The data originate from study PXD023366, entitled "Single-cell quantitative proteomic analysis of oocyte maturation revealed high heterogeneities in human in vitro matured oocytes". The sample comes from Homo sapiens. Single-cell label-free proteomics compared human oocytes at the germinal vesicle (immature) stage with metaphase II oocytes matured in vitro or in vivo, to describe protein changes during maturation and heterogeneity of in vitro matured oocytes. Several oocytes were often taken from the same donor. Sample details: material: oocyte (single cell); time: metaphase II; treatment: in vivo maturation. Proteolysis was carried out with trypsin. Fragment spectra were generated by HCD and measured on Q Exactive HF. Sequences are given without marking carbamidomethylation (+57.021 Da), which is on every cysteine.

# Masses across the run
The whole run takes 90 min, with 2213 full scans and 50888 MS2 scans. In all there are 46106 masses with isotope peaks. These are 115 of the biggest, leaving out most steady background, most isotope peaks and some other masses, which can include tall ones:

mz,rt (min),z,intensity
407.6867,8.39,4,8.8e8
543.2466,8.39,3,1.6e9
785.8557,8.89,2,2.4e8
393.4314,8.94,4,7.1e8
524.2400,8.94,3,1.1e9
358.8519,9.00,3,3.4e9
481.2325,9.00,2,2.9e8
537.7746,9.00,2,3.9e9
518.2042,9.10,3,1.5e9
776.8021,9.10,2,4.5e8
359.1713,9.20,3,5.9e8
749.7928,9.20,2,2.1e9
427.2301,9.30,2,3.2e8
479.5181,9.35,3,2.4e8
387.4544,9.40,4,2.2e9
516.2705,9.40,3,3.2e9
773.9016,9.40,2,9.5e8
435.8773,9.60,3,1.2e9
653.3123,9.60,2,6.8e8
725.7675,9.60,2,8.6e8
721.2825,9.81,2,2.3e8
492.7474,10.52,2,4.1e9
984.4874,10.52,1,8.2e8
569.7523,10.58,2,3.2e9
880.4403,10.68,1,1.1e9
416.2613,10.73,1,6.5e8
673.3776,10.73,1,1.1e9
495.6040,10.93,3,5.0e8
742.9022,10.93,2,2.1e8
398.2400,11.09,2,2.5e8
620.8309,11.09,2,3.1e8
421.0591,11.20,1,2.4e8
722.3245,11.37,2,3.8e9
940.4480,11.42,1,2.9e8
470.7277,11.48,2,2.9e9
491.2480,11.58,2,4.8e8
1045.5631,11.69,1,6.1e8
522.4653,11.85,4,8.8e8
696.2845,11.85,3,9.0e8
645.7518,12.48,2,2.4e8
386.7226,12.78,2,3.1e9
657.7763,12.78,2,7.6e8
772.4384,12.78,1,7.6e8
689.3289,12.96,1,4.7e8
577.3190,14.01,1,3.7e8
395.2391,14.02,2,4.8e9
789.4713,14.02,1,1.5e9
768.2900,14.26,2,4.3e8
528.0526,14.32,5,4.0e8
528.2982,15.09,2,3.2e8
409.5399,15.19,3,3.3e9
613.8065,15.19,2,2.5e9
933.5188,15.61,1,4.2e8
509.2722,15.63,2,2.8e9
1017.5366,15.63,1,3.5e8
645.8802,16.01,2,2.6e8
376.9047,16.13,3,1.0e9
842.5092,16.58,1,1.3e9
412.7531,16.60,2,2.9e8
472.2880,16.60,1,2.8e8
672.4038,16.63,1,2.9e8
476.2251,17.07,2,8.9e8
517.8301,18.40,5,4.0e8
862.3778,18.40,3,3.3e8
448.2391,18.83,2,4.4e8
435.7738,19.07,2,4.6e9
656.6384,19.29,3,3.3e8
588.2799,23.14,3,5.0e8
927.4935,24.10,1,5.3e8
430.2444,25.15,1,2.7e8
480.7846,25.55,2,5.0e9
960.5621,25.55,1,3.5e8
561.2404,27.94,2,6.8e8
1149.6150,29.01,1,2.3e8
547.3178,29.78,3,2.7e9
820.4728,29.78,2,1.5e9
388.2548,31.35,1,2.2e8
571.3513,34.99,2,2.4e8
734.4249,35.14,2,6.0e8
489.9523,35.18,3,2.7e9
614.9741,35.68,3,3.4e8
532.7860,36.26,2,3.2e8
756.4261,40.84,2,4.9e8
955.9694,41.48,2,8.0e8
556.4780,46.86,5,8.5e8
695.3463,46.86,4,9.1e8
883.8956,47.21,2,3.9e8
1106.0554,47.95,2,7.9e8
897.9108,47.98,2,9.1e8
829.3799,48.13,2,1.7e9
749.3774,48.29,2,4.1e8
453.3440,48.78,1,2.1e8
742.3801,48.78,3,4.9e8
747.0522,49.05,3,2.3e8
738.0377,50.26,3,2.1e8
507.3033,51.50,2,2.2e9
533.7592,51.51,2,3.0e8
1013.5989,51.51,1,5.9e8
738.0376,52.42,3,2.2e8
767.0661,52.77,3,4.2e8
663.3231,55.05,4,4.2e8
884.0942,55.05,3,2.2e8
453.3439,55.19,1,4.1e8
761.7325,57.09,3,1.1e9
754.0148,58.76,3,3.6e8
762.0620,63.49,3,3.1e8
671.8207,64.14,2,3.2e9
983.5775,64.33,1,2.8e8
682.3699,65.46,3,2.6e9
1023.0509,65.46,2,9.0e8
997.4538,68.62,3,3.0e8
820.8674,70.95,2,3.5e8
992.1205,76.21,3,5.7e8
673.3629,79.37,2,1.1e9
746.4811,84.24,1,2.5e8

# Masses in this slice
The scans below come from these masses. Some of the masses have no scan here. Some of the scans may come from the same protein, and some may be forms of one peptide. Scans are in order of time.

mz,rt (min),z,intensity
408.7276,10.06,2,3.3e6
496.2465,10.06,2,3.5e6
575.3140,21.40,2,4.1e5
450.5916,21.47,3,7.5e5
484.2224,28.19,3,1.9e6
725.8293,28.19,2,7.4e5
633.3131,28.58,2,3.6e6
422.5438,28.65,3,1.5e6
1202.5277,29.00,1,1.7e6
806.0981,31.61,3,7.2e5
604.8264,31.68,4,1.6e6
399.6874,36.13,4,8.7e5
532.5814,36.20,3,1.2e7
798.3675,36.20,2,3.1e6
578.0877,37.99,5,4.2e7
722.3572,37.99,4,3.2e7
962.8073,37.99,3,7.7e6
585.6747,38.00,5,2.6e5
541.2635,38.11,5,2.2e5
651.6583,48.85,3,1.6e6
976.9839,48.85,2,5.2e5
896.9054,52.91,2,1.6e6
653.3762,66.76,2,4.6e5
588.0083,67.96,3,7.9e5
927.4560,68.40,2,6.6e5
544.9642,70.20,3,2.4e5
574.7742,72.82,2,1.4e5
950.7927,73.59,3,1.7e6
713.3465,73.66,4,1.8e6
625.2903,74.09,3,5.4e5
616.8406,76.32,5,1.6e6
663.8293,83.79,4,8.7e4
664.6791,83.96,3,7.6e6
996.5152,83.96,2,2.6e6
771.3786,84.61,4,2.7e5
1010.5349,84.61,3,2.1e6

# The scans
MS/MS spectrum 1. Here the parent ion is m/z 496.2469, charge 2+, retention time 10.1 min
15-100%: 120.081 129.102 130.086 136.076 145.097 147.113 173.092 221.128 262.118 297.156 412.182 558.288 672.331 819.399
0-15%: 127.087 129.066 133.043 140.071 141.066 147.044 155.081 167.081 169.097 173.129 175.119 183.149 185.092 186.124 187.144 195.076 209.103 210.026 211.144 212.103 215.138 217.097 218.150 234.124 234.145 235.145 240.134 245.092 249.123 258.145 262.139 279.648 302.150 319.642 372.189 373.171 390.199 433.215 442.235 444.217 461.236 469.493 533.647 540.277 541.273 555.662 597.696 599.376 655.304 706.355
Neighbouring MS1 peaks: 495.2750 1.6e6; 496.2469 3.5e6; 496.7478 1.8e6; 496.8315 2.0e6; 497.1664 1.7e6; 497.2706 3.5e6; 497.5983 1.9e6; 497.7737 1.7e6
Matched peaks: imm. F (120.081); y1-H2O (129.102); y1-NH3 (130.086); a2 (145.097); y1 (147.113); b2-H2O (155.081); internal PA (169.097); b2 (173.092); internal NP (212.103); internal TF-CO (221.128); internal FN-CO (234.124); internal TF (249.123); internal FN (262.118); y2 (262.139); y5++ (279.648); internal PAQ (297.156); b3-H2O (302.150); y3-H2O (372.189); y3-NH3 (373.171); y3 (390.199); internal PAQD (412.182); y4 (461.236); y5-H2O (540.277); y5 (558.288); y6-NH3 (655.304); y6 (672.331); y7 (819.399)
Assignment: ATFNPAQDK
Estimated confidence: 0.99
Alternatives: -
From: Podocalyxin (PODXL, O00592)

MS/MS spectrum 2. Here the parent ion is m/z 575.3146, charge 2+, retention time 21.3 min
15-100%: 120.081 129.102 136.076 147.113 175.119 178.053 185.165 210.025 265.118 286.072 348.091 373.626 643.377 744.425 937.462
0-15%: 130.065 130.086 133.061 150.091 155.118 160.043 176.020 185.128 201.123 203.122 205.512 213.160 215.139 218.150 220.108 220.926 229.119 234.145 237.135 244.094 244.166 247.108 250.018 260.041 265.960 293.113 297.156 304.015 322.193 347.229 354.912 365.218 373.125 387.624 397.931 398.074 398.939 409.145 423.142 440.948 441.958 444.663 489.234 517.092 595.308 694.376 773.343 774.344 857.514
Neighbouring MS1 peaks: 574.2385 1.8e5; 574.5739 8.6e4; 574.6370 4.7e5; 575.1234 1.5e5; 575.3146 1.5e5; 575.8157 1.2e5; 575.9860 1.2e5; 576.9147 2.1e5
Matched peaks: y1-H2O (129.102); y1-NH3 (130.086); y1 (147.113); b7 (744.425)
Assignment: KELSKTGEEK picked at isotope +1
Estimated confidence: 0.35
Alternatives: -
From: Mitochondrial proton/calcium exchanger protein (LETM1, O95202), if the peptide is right

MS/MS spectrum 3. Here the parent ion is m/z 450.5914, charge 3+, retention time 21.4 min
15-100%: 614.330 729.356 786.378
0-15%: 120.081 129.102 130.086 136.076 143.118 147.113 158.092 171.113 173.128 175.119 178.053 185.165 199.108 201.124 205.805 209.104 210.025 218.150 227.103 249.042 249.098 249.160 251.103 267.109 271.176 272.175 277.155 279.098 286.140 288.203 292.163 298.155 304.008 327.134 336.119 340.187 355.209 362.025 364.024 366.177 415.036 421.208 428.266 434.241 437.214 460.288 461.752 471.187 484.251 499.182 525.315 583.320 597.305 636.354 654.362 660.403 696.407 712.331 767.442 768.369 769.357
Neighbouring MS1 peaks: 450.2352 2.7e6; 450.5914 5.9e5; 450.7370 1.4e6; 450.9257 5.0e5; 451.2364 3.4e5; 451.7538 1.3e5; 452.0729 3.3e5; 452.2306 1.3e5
Matched peaks: y1-H2O (129.102); y1-NH3 (130.086); y1 (147.113); b2++ (158.092); y2-NH3 (201.124); y2 (218.150); y5++ (292.163); b2-NH3 (298.155); y3 (355.209); b3 (428.266); y8++ (461.752); y4 (484.251); b4 (525.315); y5 (583.320); b5-H2O (636.354); b5 (654.362); y6 (696.407); b6 (767.442)
Assignment: KWLPELVEHAK
Estimated confidence: 0.90
Alternatives: -
From: Methylmalonate-semialdehyde/malonate-semialdehyde dehydrogenase [acylating], mitochondrial (ALDH6A1, Q02252)

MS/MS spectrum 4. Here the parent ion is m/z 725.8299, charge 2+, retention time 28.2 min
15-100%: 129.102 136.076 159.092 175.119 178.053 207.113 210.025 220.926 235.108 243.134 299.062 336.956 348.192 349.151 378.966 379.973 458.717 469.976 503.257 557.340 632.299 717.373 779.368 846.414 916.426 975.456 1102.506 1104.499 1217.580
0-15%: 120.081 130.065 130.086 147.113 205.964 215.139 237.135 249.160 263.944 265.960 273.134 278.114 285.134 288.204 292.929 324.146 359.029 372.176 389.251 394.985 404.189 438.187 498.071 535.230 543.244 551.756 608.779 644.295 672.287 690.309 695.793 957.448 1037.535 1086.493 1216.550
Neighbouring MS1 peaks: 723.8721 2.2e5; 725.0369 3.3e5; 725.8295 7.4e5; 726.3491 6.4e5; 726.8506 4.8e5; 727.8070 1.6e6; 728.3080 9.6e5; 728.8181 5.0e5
Matched peaks: imm. F (120.081); imm. Y (136.076); imm. W (159.092); y1 (175.119); a2 (207.113); b2 (235.108); internal YN (278.114); internal HF (285.134); internal WH (324.146); b3 (349.151); y3 (404.189); internal NWH (438.187); y7++ (458.717); y4 (503.257); b4 (535.230); y8-NH3++ (543.244); y8++ (551.756); y9++ (608.779); y5 (632.299); a5 (644.295); b5 (672.287); y10++ (690.309); y6 (779.368); y7 (916.426); y8 (1102.506); y9 (1216.550)
Assignment: AYNWHFEVNDR
Estimated confidence: 0.99
Alternatives: -
From: Major vault protein (MVP, Q14764)

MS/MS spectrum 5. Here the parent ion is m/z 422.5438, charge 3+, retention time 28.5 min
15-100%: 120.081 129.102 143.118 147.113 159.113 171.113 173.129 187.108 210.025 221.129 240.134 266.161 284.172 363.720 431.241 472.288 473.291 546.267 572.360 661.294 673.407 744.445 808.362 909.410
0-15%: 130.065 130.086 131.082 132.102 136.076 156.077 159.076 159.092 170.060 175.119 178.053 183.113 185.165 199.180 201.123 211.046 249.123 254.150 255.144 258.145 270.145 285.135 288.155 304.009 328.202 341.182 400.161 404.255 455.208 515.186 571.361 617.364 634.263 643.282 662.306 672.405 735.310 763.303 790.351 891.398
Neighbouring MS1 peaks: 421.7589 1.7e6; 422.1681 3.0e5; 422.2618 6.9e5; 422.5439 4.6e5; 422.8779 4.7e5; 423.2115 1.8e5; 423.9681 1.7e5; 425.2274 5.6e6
Matched peaks: imm. F (120.081); y1-H2O (129.102); y1-NH3 (130.086); internal AS-CO (131.082); a2 (143.118); y1 (147.113); internal AS (159.076); internal SV-CO (159.113); b2 (171.113); internal VT-CO (173.129); internal VT-H2O (183.113); internal SV (187.108); internal VT (201.123); internal TF-CO (221.129); b3-H2O (240.134); internal TF (249.123); b3 (258.145); y2-H2O (266.161); internal SVT-H2O (270.145); y2 (284.172); internal FH (285.135); internal SVT (288.155); internal DFH (400.161); y3 (431.241); y7++ (455.208); internal DDFH (515.186); y4 (546.267); y5-H2O (643.282); y5 (661.294); y6-H2O (790.351); y6 (808.362); y7-H2O (891.398); y7 (909.410)
Assignment: VASVTFDDFHK
Estimated confidence: 0.99
Alternatives: -
From: Major vault protein (MVP, Q14764)

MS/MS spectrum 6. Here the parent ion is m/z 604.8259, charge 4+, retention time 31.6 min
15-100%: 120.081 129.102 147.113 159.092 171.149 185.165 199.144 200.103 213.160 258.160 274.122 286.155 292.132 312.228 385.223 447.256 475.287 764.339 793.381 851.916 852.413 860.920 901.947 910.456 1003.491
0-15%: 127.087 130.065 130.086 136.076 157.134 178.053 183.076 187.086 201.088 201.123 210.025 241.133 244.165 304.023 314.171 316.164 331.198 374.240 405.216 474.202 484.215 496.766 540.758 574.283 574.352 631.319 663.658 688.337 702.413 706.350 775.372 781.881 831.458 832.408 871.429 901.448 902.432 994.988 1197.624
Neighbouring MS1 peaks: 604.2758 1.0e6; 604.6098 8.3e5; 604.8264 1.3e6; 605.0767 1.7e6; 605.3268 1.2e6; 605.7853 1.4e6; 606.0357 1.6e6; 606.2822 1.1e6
Matched peaks: y1-H2O (129.102); y1-NH3 (130.086); y1 (147.113); imm. W (159.092); internal VV-CO (171.149); internal AE-H2O (183.076); a2 (185.165); internal VV (199.144); internal AE (201.088); internal VT (201.123); b2 (213.160); internal VW-CO (258.160); internal VW (286.155); b3 (312.228); y4 (374.240); internal VVW (385.223); y5 (475.287); y17+++ (574.283); y6 (574.352); y7 (702.413); y15++ (781.881); y8 (831.458); y16++ (832.408); y17-H2O++ (851.916); y17-NH3++ (852.413); y17++ (860.920); y18-H2O++ (901.448); y18-NH3++ (901.947); y18++ (910.456); y19-NH3++ (994.988); y19++ (1003.491); y12 (1197.624)
Assignment: IVVVWVGTNNHGHTAEQVTGGIK
Estimated confidence: 0.99
Alternatives: -
From: Platelet-activating factor acetylhydrolase IB subunit alpha1 (PAFAH1B3, Q15102)

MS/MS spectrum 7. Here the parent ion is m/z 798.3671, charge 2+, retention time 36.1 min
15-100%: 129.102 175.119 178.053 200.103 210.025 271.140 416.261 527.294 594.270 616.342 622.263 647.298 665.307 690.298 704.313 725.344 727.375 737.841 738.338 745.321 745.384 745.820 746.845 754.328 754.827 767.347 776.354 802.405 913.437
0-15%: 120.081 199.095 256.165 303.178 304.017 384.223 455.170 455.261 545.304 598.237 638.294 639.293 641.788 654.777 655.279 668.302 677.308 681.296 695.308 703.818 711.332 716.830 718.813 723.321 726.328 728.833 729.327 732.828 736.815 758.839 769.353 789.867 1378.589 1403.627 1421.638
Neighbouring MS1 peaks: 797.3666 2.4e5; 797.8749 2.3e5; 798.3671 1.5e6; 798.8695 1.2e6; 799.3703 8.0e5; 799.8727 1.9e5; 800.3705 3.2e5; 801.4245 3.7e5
Matched peaks: y1 (175.119); b2 (200.103); internal ALA (256.165); b3 (271.140); y2 (303.178); b4 (384.223); y3 (416.261); b5 (455.261); y4-H2O (527.294); y4 (545.304); y5 (616.342); y12-NH3++ (690.298); y6-H2O (727.375); y6 (745.384); y13-NH3++ (754.328); y13-NH3++ isotope (754.827)
Assignment: AQALAIETEAELQR, carrying an iron(III) ion in place of three protons (+52.911 Da) at an undetermined site
Estimated confidence: 0.90
Alternatives: -
From: Major vault protein (MVP, Q14764)

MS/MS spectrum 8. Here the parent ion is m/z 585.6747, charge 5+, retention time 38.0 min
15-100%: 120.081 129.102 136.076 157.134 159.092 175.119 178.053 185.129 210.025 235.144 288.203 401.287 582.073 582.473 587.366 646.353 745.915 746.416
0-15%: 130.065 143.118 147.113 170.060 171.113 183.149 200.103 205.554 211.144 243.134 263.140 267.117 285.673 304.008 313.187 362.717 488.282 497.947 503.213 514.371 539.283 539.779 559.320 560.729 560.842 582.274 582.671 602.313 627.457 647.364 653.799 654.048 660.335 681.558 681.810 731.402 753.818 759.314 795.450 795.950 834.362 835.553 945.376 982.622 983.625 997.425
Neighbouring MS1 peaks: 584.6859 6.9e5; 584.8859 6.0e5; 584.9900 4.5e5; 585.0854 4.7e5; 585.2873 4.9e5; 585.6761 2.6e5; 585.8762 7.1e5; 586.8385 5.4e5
Matched peaks: a2 (157.134); imm. W (159.092); y1 (175.119); b2 (185.129); y4-NH3++ (285.673); y2 (288.203); b3 (313.187); y5++ (362.717); y3 (401.287); y9-H2O++ (539.283); y9-NH3++ (539.779); precursor-H2O^5 (582.073); precursor-NH3^5 (582.274); precursor-NH3^5 isotope (582.473); precursor-NH3^5 2nd isotope (582.671); y4 (587.366); y15+++ (602.313); y11++ (660.335); b13++ (753.818)
Assignment: ALQPLEEGEDEEKVSHQAGDHWLIR with a calcium ion in place of two protons (+37.947 Da) (unlocalised)
Estimated confidence: 0.40
Alternatives: -
From: Major vault protein (MVP, Q14764), if the peptide is right

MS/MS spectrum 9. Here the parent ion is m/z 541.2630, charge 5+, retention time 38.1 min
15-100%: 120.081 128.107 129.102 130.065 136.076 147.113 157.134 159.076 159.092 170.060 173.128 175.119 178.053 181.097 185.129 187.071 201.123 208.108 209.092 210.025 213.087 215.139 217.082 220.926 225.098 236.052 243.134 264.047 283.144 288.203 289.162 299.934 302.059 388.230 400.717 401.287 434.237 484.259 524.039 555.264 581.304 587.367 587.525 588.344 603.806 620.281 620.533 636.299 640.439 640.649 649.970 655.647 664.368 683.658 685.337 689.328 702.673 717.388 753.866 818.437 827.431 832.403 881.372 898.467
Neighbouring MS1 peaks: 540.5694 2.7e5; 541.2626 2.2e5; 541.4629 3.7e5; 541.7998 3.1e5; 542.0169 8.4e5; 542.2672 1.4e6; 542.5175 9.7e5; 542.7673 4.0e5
Matched peaks: imm. W (159.092); y1 (175.119); b2-H2O (208.108); b2-NH3 (209.092); y2 (288.203); y3 (401.287); y8++ (484.259); y4 (587.367); b6-H2O (636.299); y16+++ (640.649); y17+++ (683.658); y18+++ (702.673)
Assignment: QPLEEGEDEEKVSHQAGDHWLIR
Estimated confidence: 0.90
Alternatives: -
From: Major vault protein (MVP, Q14764)

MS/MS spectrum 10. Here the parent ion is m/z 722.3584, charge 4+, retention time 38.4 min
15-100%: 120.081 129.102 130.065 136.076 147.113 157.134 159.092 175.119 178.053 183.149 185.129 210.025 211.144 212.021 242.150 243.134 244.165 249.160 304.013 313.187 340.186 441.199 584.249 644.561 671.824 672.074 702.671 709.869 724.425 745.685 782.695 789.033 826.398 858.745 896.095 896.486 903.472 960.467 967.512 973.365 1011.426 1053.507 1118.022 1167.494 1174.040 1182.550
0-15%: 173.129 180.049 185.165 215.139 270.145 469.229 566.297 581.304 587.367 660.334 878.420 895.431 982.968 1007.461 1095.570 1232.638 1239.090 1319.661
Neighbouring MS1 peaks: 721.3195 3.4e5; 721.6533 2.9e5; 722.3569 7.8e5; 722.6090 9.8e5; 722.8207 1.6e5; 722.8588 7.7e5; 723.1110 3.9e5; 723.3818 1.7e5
Against scan 9, the neutral mass is about 184.13 Da heavier. The peaks in common include scan 9's y1, y4 and y18+++.
Matched peaks: a2 (157.134); imm. W (159.092); y1 (175.119); internal PL-CO (183.149); b2 (185.129); internal PL (211.144); internal LE-CO (215.139); y5+++ (242.150); internal LE (243.134); b3 (313.187); internal PLE (340.186); internal PLEE (469.229); y4 (587.367); y11++ (660.334); y18+++ (702.671); y12++ (709.869); y5 (724.425); y19+++ (745.685); y21+++ (826.398); y22+++ (858.745); y8 (967.512); y18++ (1053.507); y9 (1095.570); y19++ (1118.022); y20-NH3++ (1174.040); y20++ (1182.550); y10 (1232.638); y21++ (1239.090); y11 (1319.661)
Assignment: ALQPLEEGEDEEKVSHQAGDHWLIR
Estimated confidence: 0.99
Alternatives: -
From: Major vault protein (MVP, Q14764)

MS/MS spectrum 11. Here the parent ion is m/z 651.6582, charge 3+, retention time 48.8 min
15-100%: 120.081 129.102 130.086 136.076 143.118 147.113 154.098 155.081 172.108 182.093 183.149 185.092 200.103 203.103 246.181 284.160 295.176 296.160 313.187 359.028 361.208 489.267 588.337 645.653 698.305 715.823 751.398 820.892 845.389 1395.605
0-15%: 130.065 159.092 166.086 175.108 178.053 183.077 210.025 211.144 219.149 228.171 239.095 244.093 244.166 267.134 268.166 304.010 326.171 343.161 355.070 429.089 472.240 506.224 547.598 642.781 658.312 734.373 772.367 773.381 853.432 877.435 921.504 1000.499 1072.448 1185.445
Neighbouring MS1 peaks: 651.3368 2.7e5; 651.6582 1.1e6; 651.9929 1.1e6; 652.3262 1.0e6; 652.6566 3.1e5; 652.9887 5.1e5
Matched peaks: y1-H2O (129.102); y1-NH3 (130.086); imm. Y (136.076); y1 (147.113); a2 (172.108); b2-H2O (182.093); b2-NH3 (183.077); internal IP-CO (183.149); b2 (200.103); internal IP (211.144); y2-H2O (228.171); internal NE (244.093); y2 (246.181); b3-H2O (295.176); b3-NH3 (296.160); b3 (313.187); internal PLD (326.171); internal VQD (343.161); y3 (361.208); y4-NH3 (472.240); y4 (489.267); internal YVQD (506.224); y14+++ (547.598); y5 (588.337); precursor-H2O+++ (645.653); y11++ (658.312); y12++ (715.823); y6-NH3 (734.373); y6 (751.398); y13++ (772.367); y14++ (820.892); y15++ (877.435); y8 (921.504); b10-NH3 (1072.448)
Assignment: QAIPLDENEGIYVQDVK with a sodium ion in place of a proton (+21.982 Da) (unlocalised)
Estimated confidence: 0.90
Alternatives: -
From: Major vault protein (MVP, Q14764)

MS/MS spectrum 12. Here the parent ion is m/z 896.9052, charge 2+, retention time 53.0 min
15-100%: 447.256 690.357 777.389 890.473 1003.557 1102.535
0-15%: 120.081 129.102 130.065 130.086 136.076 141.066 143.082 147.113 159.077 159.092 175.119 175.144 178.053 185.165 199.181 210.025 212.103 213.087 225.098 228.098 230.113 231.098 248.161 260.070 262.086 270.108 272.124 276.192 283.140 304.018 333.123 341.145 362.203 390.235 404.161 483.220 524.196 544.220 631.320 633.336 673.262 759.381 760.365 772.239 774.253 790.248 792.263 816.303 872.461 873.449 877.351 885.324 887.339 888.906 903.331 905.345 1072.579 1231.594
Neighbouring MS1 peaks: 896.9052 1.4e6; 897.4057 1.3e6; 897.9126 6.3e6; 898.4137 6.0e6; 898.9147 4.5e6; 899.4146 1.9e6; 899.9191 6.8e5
Matched peaks: no ion series assigned
Assignment: unidentified

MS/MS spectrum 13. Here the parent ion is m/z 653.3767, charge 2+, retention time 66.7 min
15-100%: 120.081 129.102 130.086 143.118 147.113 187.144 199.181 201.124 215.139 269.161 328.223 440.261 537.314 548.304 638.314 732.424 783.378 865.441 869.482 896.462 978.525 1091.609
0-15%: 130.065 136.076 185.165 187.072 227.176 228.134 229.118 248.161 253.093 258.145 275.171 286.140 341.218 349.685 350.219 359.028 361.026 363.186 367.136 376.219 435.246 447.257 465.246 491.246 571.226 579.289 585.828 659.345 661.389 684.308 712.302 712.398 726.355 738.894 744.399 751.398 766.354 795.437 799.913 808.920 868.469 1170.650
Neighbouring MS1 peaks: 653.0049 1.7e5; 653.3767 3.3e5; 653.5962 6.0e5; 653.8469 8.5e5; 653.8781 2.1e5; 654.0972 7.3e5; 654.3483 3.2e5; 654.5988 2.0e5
Matched peaks: imm. F (120.081); y1-H2O (129.102); y1-NH3 (130.086); y1 (147.113); a2 (187.144); b2 (215.139); y2 (248.161); b3 (328.223); internal LLN (341.218); y3 (363.186); y4 (491.246); y5 (638.314); y6 (751.398); y7 (865.441); y8 (978.525); y9 (1091.609)
Assignment: TLLLNIFQDTK
Estimated confidence: 0.99
Alternatives: -
From: ERO1-like protein beta (ERO1B, Q86YB8)
Likely co-fragmented peptide: VIHDNFGIVEGLM[+15.9949]TTVHAITATQK [z=4] - y2 (275.171); b3 (350.219); y3 (376.219); y4 (447.257); b4 (465.246); y5 (548.304); b5 (579.289); y6 (661.389); b6 (726.355); y7 (732.424); b7 (783.378); y8 (869.482); b8 (896.462); y11 (1170.650)

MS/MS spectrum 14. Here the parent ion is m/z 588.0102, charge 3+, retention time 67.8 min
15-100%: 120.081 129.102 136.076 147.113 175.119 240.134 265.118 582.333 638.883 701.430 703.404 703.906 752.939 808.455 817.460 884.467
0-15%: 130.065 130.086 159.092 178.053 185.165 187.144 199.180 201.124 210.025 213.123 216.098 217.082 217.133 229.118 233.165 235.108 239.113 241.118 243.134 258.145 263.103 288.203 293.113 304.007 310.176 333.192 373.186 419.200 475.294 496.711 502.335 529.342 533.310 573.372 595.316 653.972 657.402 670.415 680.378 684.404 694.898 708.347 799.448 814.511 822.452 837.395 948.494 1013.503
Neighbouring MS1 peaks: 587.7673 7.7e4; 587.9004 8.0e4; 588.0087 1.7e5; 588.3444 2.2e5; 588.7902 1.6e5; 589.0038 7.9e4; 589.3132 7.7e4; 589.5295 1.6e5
Matched peaks: y1 (175.119); internal EV-CO (201.124); internal EV (229.118); b2-H2O (240.134); b2-NH3 (241.118); b2 (258.145); y2 (288.203); y4 (502.335); y5 (573.372); precursor-NH3+++ (582.333); y11++ (638.883); y12-NH3++ (694.898); y6 (701.430); y12++ (703.404); y12++ isotope (703.906); y13++ (752.939); y14-H2O++ (808.455); y7 (814.511); y14++ (817.460); b8 (948.494)
Assignment: KEVEVVEIIQATIIR plus a sodium ion in place of a proton (+21.982 Da), site not determined
Estimated confidence: 0.90
Alternatives: -
From: Major vault protein (MVP, Q14764)

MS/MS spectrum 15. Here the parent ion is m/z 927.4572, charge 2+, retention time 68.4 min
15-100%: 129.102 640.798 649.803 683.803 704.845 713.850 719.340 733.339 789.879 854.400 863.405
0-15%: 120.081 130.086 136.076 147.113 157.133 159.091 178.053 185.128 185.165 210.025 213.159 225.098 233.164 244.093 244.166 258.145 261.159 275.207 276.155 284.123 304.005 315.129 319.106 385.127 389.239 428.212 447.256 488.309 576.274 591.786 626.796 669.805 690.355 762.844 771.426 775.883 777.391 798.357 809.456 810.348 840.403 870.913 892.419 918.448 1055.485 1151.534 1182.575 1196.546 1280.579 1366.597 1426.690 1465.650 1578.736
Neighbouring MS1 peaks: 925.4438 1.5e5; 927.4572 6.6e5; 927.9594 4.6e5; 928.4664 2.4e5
Matched peaks: no ion series assigned
Assignment: unknown

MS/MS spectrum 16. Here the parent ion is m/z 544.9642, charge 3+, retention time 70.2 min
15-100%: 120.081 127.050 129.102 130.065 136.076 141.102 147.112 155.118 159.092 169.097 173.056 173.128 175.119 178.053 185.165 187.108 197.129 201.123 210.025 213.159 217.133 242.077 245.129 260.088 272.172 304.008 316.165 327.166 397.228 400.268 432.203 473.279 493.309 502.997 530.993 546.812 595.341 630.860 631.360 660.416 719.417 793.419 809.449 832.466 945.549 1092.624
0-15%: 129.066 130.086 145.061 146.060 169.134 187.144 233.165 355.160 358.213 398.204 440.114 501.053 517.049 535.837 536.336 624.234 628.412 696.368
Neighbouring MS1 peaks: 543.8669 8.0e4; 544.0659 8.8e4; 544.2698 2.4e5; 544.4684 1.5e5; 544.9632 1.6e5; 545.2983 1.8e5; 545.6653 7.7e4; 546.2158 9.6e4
Matched peaks: imm. F (120.081); a2 (145.061); b2 (173.056); y1 (175.119); b3-H2O (242.077); b3 (260.088); y2 (272.172); internal APF (316.165); b4-H2O (355.160); internal PFL (358.213); y3 (400.268); y8++ (473.279); y9++ (546.812); y10++ (595.341); y11++ (630.860); y11++ isotope (631.360); y5 (660.416); y7 (832.466); y8 (945.549); y9 (1092.624)
Assignment: GDSLAPFLGDFLKPR
Estimated confidence: 0.99
Alternatives: -
From: Small RNA 2'-O-methyltransferase (HENMT1, Q5T8I9)

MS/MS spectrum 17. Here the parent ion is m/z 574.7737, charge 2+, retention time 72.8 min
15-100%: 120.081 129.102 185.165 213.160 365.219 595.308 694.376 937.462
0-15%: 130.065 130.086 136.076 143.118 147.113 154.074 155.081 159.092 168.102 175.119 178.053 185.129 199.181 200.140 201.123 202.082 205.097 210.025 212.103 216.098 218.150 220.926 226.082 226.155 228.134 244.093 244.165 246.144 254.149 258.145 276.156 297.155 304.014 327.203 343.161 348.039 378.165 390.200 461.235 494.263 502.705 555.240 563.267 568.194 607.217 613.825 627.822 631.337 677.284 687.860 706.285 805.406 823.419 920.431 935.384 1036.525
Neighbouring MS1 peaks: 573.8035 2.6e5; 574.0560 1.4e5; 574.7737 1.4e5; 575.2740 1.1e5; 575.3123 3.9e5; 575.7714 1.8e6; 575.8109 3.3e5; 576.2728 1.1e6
Matched peaks: no ion series assigned
Assignment: no peptide assigned

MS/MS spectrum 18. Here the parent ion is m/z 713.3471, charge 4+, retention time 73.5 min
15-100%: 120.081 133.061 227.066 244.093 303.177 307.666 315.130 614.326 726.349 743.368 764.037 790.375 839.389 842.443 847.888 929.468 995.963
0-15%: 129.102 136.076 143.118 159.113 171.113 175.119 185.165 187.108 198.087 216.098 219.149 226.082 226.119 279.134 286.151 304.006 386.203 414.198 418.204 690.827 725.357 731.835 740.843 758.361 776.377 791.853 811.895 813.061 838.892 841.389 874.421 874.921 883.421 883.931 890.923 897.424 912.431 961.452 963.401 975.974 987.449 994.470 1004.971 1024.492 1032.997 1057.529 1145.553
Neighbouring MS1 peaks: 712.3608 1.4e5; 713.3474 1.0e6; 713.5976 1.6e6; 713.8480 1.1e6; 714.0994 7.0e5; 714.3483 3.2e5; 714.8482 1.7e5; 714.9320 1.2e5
Matched peaks: imm. F (120.081); internal AV-CO (143.118); internal VS-CO (159.113); internal AV (171.113); y1 (175.119); internal VS (187.108); a2 (216.098); b2-H2O (226.082); internal PQ (226.119); b2-NH3 (227.066); b2 (244.093); y2-NH3 (286.151); y2 (303.177); y5++ (307.666); b3 (315.130); a4 (386.203); b4 (414.198); y3 (418.204); y5 (614.326); y6-H2O (725.357); y6-NH3 (726.349); y6 (743.368); y14++ (791.853); y15++ (841.389); y7 (842.443); y16++ (890.923); y8 (929.468); y18++ (975.974); y19-NH3++ (1024.492); y19++ (1032.997); y9 (1057.529); y21++ (1145.553)
Assignment: DQAVFPQNGLVVSSVDVQSVEPVDQR plus a calcium ion in place of two protons (+37.947 Da), site not determined
Estimated confidence: 0.90
Alternatives: -
From: Major vault protein (MVP, Q14764)

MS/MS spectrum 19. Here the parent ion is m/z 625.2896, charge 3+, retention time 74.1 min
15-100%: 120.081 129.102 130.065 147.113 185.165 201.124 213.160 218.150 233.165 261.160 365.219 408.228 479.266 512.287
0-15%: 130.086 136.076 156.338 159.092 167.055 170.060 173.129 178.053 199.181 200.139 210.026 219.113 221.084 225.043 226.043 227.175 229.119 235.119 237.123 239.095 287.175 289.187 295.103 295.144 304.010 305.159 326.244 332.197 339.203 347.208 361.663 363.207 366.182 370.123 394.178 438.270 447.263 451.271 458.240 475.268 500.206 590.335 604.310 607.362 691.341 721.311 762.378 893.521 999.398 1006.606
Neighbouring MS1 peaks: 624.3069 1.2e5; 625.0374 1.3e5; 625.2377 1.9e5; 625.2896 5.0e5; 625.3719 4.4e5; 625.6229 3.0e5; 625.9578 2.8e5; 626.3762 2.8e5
Matched peaks: y1-H2O (129.102); y1-NH3 (130.086); imm. Y (136.076); y1 (147.113); imm. W (159.092); a2 (185.165); y2-H2O (200.139); y2-NH3 (201.124); b2 (213.160); y2 (218.150); y3 (289.187); b3 (326.244); y4-NH3 (458.240); y4 (475.268); y5 (604.310); y6 (691.341); b6 (721.311); y7 (762.378); b8 (999.398)
Assignment: LVILDNYDLASEWAAK plus an iron(III) ion in place of three protons (+52.911 Da), site not determined
Estimated confidence: 0.90
Alternatives: -
From: Glucosamine-6-phosphate deaminase 2 (GNPDA2, Q8TDQ7)

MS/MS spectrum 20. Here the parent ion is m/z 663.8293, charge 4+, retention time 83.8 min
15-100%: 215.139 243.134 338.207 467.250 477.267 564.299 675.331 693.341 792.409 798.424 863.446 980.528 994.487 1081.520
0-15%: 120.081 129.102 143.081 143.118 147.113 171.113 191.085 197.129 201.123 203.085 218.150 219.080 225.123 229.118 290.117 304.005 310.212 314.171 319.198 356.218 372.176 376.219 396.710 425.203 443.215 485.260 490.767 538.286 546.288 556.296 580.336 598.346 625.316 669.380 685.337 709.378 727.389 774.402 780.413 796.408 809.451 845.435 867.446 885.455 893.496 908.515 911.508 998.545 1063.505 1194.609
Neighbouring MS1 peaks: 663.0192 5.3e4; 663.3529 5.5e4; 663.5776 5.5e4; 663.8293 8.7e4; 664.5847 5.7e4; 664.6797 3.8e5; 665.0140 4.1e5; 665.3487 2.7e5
Matched peaks: a2 (215.139); b2-H2O (225.123); b2 (243.134); internal LEA (314.171); b3-H2O (338.207); b3 (356.218); internal ELE (372.176); internal ELEA (443.215); b4-H2O (467.250); b4 (485.260); b5-H2O (580.336); b5 (598.346); b6-H2O (709.378); b6 (727.389); b7-H2O (780.413); b7 (798.424); b8-H2O (893.496); b8 (911.508); b9-H2O (980.528); b9 (998.545)
Assignment: ELLELEALSM[+15.9949]AVESTGTAKAEAESR picked at isotope +1
Estimated confidence: 0.90
Alternatives: -
From: Major vault protein (MVP, Q14764)

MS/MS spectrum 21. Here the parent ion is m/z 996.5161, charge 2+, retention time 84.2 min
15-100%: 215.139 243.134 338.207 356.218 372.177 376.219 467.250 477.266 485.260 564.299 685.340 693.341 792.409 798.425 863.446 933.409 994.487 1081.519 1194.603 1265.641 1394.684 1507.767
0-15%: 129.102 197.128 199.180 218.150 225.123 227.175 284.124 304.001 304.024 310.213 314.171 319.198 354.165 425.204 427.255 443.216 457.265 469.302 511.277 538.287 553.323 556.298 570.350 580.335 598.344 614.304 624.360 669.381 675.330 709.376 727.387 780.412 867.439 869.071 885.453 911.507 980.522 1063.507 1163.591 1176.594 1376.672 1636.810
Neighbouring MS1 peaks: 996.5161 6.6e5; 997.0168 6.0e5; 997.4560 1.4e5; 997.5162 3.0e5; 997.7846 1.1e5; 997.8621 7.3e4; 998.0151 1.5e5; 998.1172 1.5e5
Matched peaks: y1-H2O (129.102); internal LL-CO (199.180); a2 (215.139); y2 (218.150); b2-H2O (225.123); internal LL (227.175); b2 (243.134); internal LEA (314.171); y3 (319.198); b3-H2O (338.207); internal ELE-H2O (354.165); b3 (356.218); internal ELE (372.177); y4 (376.219); internal LEAL (427.255); internal ELEA (443.216); a4 (457.265); b4-H2O (467.250); internal LLEL (469.302); y5 (477.266); b4 (485.260); y6 (564.299); a5 (570.350); b5-H2O (580.335); b5 (598.344); y7-H2O (675.330); y7 (693.341); b6-H2O (709.376); b6 (727.387); b7-H2O (780.412); y8 (792.409); b7 (798.425); y9 (863.446); b8 (911.507); b9-H2O (980.522); y10 (994.487); y11-H2O (1063.507); y11 (1081.519); y12-H2O (1176.594); y12 (1194.603); y13 (1265.641); y14-H2O (1376.672); y14 (1394.684); y15 (1507.767); y16 (1636.810)
Assignment: ELLELEALSMAVESTGTAK
Estimated confidence: 0.99
Alternatives: -
From: Major vault protein (MVP, Q14764)

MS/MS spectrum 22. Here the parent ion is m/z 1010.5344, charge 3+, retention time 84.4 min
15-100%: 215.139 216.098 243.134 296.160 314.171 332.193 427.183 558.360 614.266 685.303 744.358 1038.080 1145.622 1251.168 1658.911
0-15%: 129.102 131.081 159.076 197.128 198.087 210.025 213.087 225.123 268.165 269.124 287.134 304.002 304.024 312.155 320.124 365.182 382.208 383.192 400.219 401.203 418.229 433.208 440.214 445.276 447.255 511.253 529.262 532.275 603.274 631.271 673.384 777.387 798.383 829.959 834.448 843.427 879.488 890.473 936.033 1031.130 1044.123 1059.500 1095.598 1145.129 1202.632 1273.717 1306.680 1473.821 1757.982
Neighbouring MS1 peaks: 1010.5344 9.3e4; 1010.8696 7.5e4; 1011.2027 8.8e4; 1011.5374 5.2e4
Matched peaks: y1-H2O (129.102); internal AS-CO (131.081); internal AS (159.076); internal SQ-H2O (198.087); internal PD (213.087); a2 (215.139); internal SQ (216.098); b2-H2O (225.123); b2 (243.134); internal ASQ-H2O (269.124); internal ASQ (287.134); b3-H2O (296.160); internal PDV (312.155); b3 (314.171); internal DGF (320.124); y3 (332.193); b4-H2O (383.192); internal LASQ (400.219); b4 (401.203); internal PDVD (427.183); internal DGFL (433.208); internal QPDV (440.214); y4 (445.276); b5-H2O (511.253); b5 (529.262); y5 (558.360); internal PDVDGF (631.271); y6 (673.384); y16++ (829.959); y17++ (879.488); y18++ (936.033); y20++ (1038.080); y21++ (1095.598); y22++ (1145.129); y10 (1145.622); y23++ (1202.632); y24++ (1251.168); y11 (1273.717); y25-NH3++ (1306.680); y13 (1473.821); y16 (1658.911); y17 (1757.982)
Assignment: ELASQPDVDGFLVGGASLKPEFVDIINAK
Estimated confidence: 0.99
Alternatives: -
From: Triosephosphate isomerase (TPI1, P60174)

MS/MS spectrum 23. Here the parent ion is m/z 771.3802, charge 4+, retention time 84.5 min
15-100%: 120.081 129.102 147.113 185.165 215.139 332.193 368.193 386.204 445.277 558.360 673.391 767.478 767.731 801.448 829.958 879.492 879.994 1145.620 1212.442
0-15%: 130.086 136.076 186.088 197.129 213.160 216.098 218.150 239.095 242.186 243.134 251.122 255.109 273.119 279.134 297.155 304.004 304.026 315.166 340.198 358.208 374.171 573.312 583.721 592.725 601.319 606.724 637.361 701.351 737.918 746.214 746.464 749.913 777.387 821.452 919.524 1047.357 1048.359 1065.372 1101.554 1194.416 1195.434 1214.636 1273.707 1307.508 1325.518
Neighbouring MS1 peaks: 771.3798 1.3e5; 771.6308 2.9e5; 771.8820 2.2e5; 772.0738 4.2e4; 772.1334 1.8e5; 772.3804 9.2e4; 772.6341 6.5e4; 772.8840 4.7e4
Relative to scan 22, the neutral mass is about 52.91 Da heavier. The peaks in common include scan 22's y3, y4, y5, y6, y10, y11, y16++ and y17++.
Matched peaks: imm. F (120.081); y1-H2O (129.102); y1-NH3 (130.086); y1 (147.113); internal LV-CO (185.165); internal NA (186.088); internal LV (213.160); a2 (215.139); internal SQ (216.098); y2 (218.150); internal LK (242.186); b2 (243.134); internal GGAS (273.119); y3-NH3 (315.166); y3 (332.193); internal PEF (374.171); y4 (445.277); y5 (558.360); y10++ (573.312); y11++ (637.361); y6 (673.391); internal PEFVDI (701.351); y15++ (801.448); y16-NH3++ (821.452); y16++ (829.958); y17++ (879.492); y17++ isotope (879.994); y8 (919.524); b10-H2O (1047.357); b10-H2O isotope (1048.359); b10 (1065.372); y10 (1145.620); b11-H2O (1194.416); b11 (1212.442); y11 (1273.707); b12-H2O (1307.508); b12 (1325.518)
Assignment: ELASQPDVDGFLVGGASLKPEFVDIINAK and an iron(III) ion in place of three protons (+52.911 Da), position not fixed by the fragments
Estimated confidence: 0.90
Alternatives: -
From: Triosephosphate isomerase (TPI1, P60174)

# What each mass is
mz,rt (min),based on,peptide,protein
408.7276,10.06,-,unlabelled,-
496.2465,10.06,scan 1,ATFNPAQDK,PODXL
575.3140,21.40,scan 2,KELSKTGEEK picked at isotope +1 (only a guess),"LETM1, if the peptide is right"
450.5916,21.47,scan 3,KWLPELVEHAK,ALDH6A1
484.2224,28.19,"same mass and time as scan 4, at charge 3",AYNWHFEVNDR,MVP
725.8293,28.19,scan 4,AYNWHFEVNDR,MVP
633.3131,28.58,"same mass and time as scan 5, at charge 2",VASVTFDDFHK,MVP
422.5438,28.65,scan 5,VASVTFDDFHK,MVP
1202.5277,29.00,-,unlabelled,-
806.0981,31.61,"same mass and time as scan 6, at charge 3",IVVVWVGTNNHGHTAEQVTGGIK,PAFAH1B3
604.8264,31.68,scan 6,IVVVWVGTNNHGHTAEQVTGGIK,PAFAH1B3
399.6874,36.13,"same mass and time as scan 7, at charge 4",AQALAIETEAELQR with an iron(III) ion in place of three protons (+52.911 Da) (unlocalised),MVP
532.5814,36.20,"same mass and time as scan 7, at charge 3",AQALAIETEAELQR + an iron(III) ion in place of three protons (+52.911 Da) (site open),MVP
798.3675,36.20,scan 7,AQALAIETEAELQR with an iron(III) ion in place of three protons (+52.911 Da); the site is not settled,MVP
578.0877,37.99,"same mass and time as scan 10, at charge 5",ALQPLEEGEDEEKVSHQAGDHWLIR,MVP
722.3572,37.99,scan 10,ALQPLEEGEDEEKVSHQAGDHWLIR,MVP
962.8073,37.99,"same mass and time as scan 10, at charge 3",ALQPLEEGEDEEKVSHQAGDHWLIR,MVP
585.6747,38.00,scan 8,"ALQPLEEGEDEEKVSHQAGDHWLIR and a calcium ion in place of two protons (+37.947 Da), position not fixed by the fragments (only a guess)","MVP, if the peptide is right"
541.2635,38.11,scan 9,QPLEEGEDEEKVSHQAGDHWLIR,MVP
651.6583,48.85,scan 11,QAIPLDENEGIYVQDVK + a sodium ion in place of a proton (+21.982 Da) (site open),MVP
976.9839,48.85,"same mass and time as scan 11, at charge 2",QAIPLDENEGIYVQDVK with a sodium ion in place of a proton (+21.982 Da) (unlocalised),MVP
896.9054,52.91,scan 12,unlabelled,-
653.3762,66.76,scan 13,TLLLNIFQDTK,ERO1B
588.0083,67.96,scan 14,"KEVEVVEIIQATIIR plus a sodium ion in place of a proton (+21.982 Da), site not determined",MVP
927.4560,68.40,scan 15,unlabelled,-
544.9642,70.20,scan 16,GDSLAPFLGDFLKPR,HENMT1
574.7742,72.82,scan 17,unlabelled,-
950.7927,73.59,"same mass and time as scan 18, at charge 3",DQAVFPQNGLVVSSVDVQSVEPVDQR with a calcium ion in place of two protons (+37.947 Da); the site is not settled,MVP
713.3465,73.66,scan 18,DQAVFPQNGLVVSSVDVQSVEPVDQR with a calcium ion in place of two protons (+37.947 Da); the site is not settled,MVP
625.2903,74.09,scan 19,LVILDNYDLASEWAAK + an iron(III) ion in place of three protons (+52.911 Da) (site open),GNPDA2
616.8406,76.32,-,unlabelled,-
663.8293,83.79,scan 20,ELLELEALSM[+15.9949]AVESTGTAKAEAESR picked at isotope +1,MVP
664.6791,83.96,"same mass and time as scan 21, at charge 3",ELLELEALSMAVESTGTAK,MVP
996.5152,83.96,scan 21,ELLELEALSMAVESTGTAK,MVP
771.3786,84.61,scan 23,"ELASQPDVDGFLVGGASLKPEFVDIINAK plus an iron(III) ion in place of three protons (+52.911 Da), site not determined",TPI1
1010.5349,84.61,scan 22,ELASQPDVDGFLVGGASLKPEFVDIINAK,TPI1

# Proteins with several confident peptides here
- Scans 4, 5, 7, 9, 10, 11, 14, 18, 20 and 21: 10 peptides of Major vault protein (MVP, Q14764). These scans cover residues 155-169, 336-360, 378-394, 542-552, 583-593, 624-649, 705-729 and 748-761 of its 893 residues. Scan 8 may belong here too.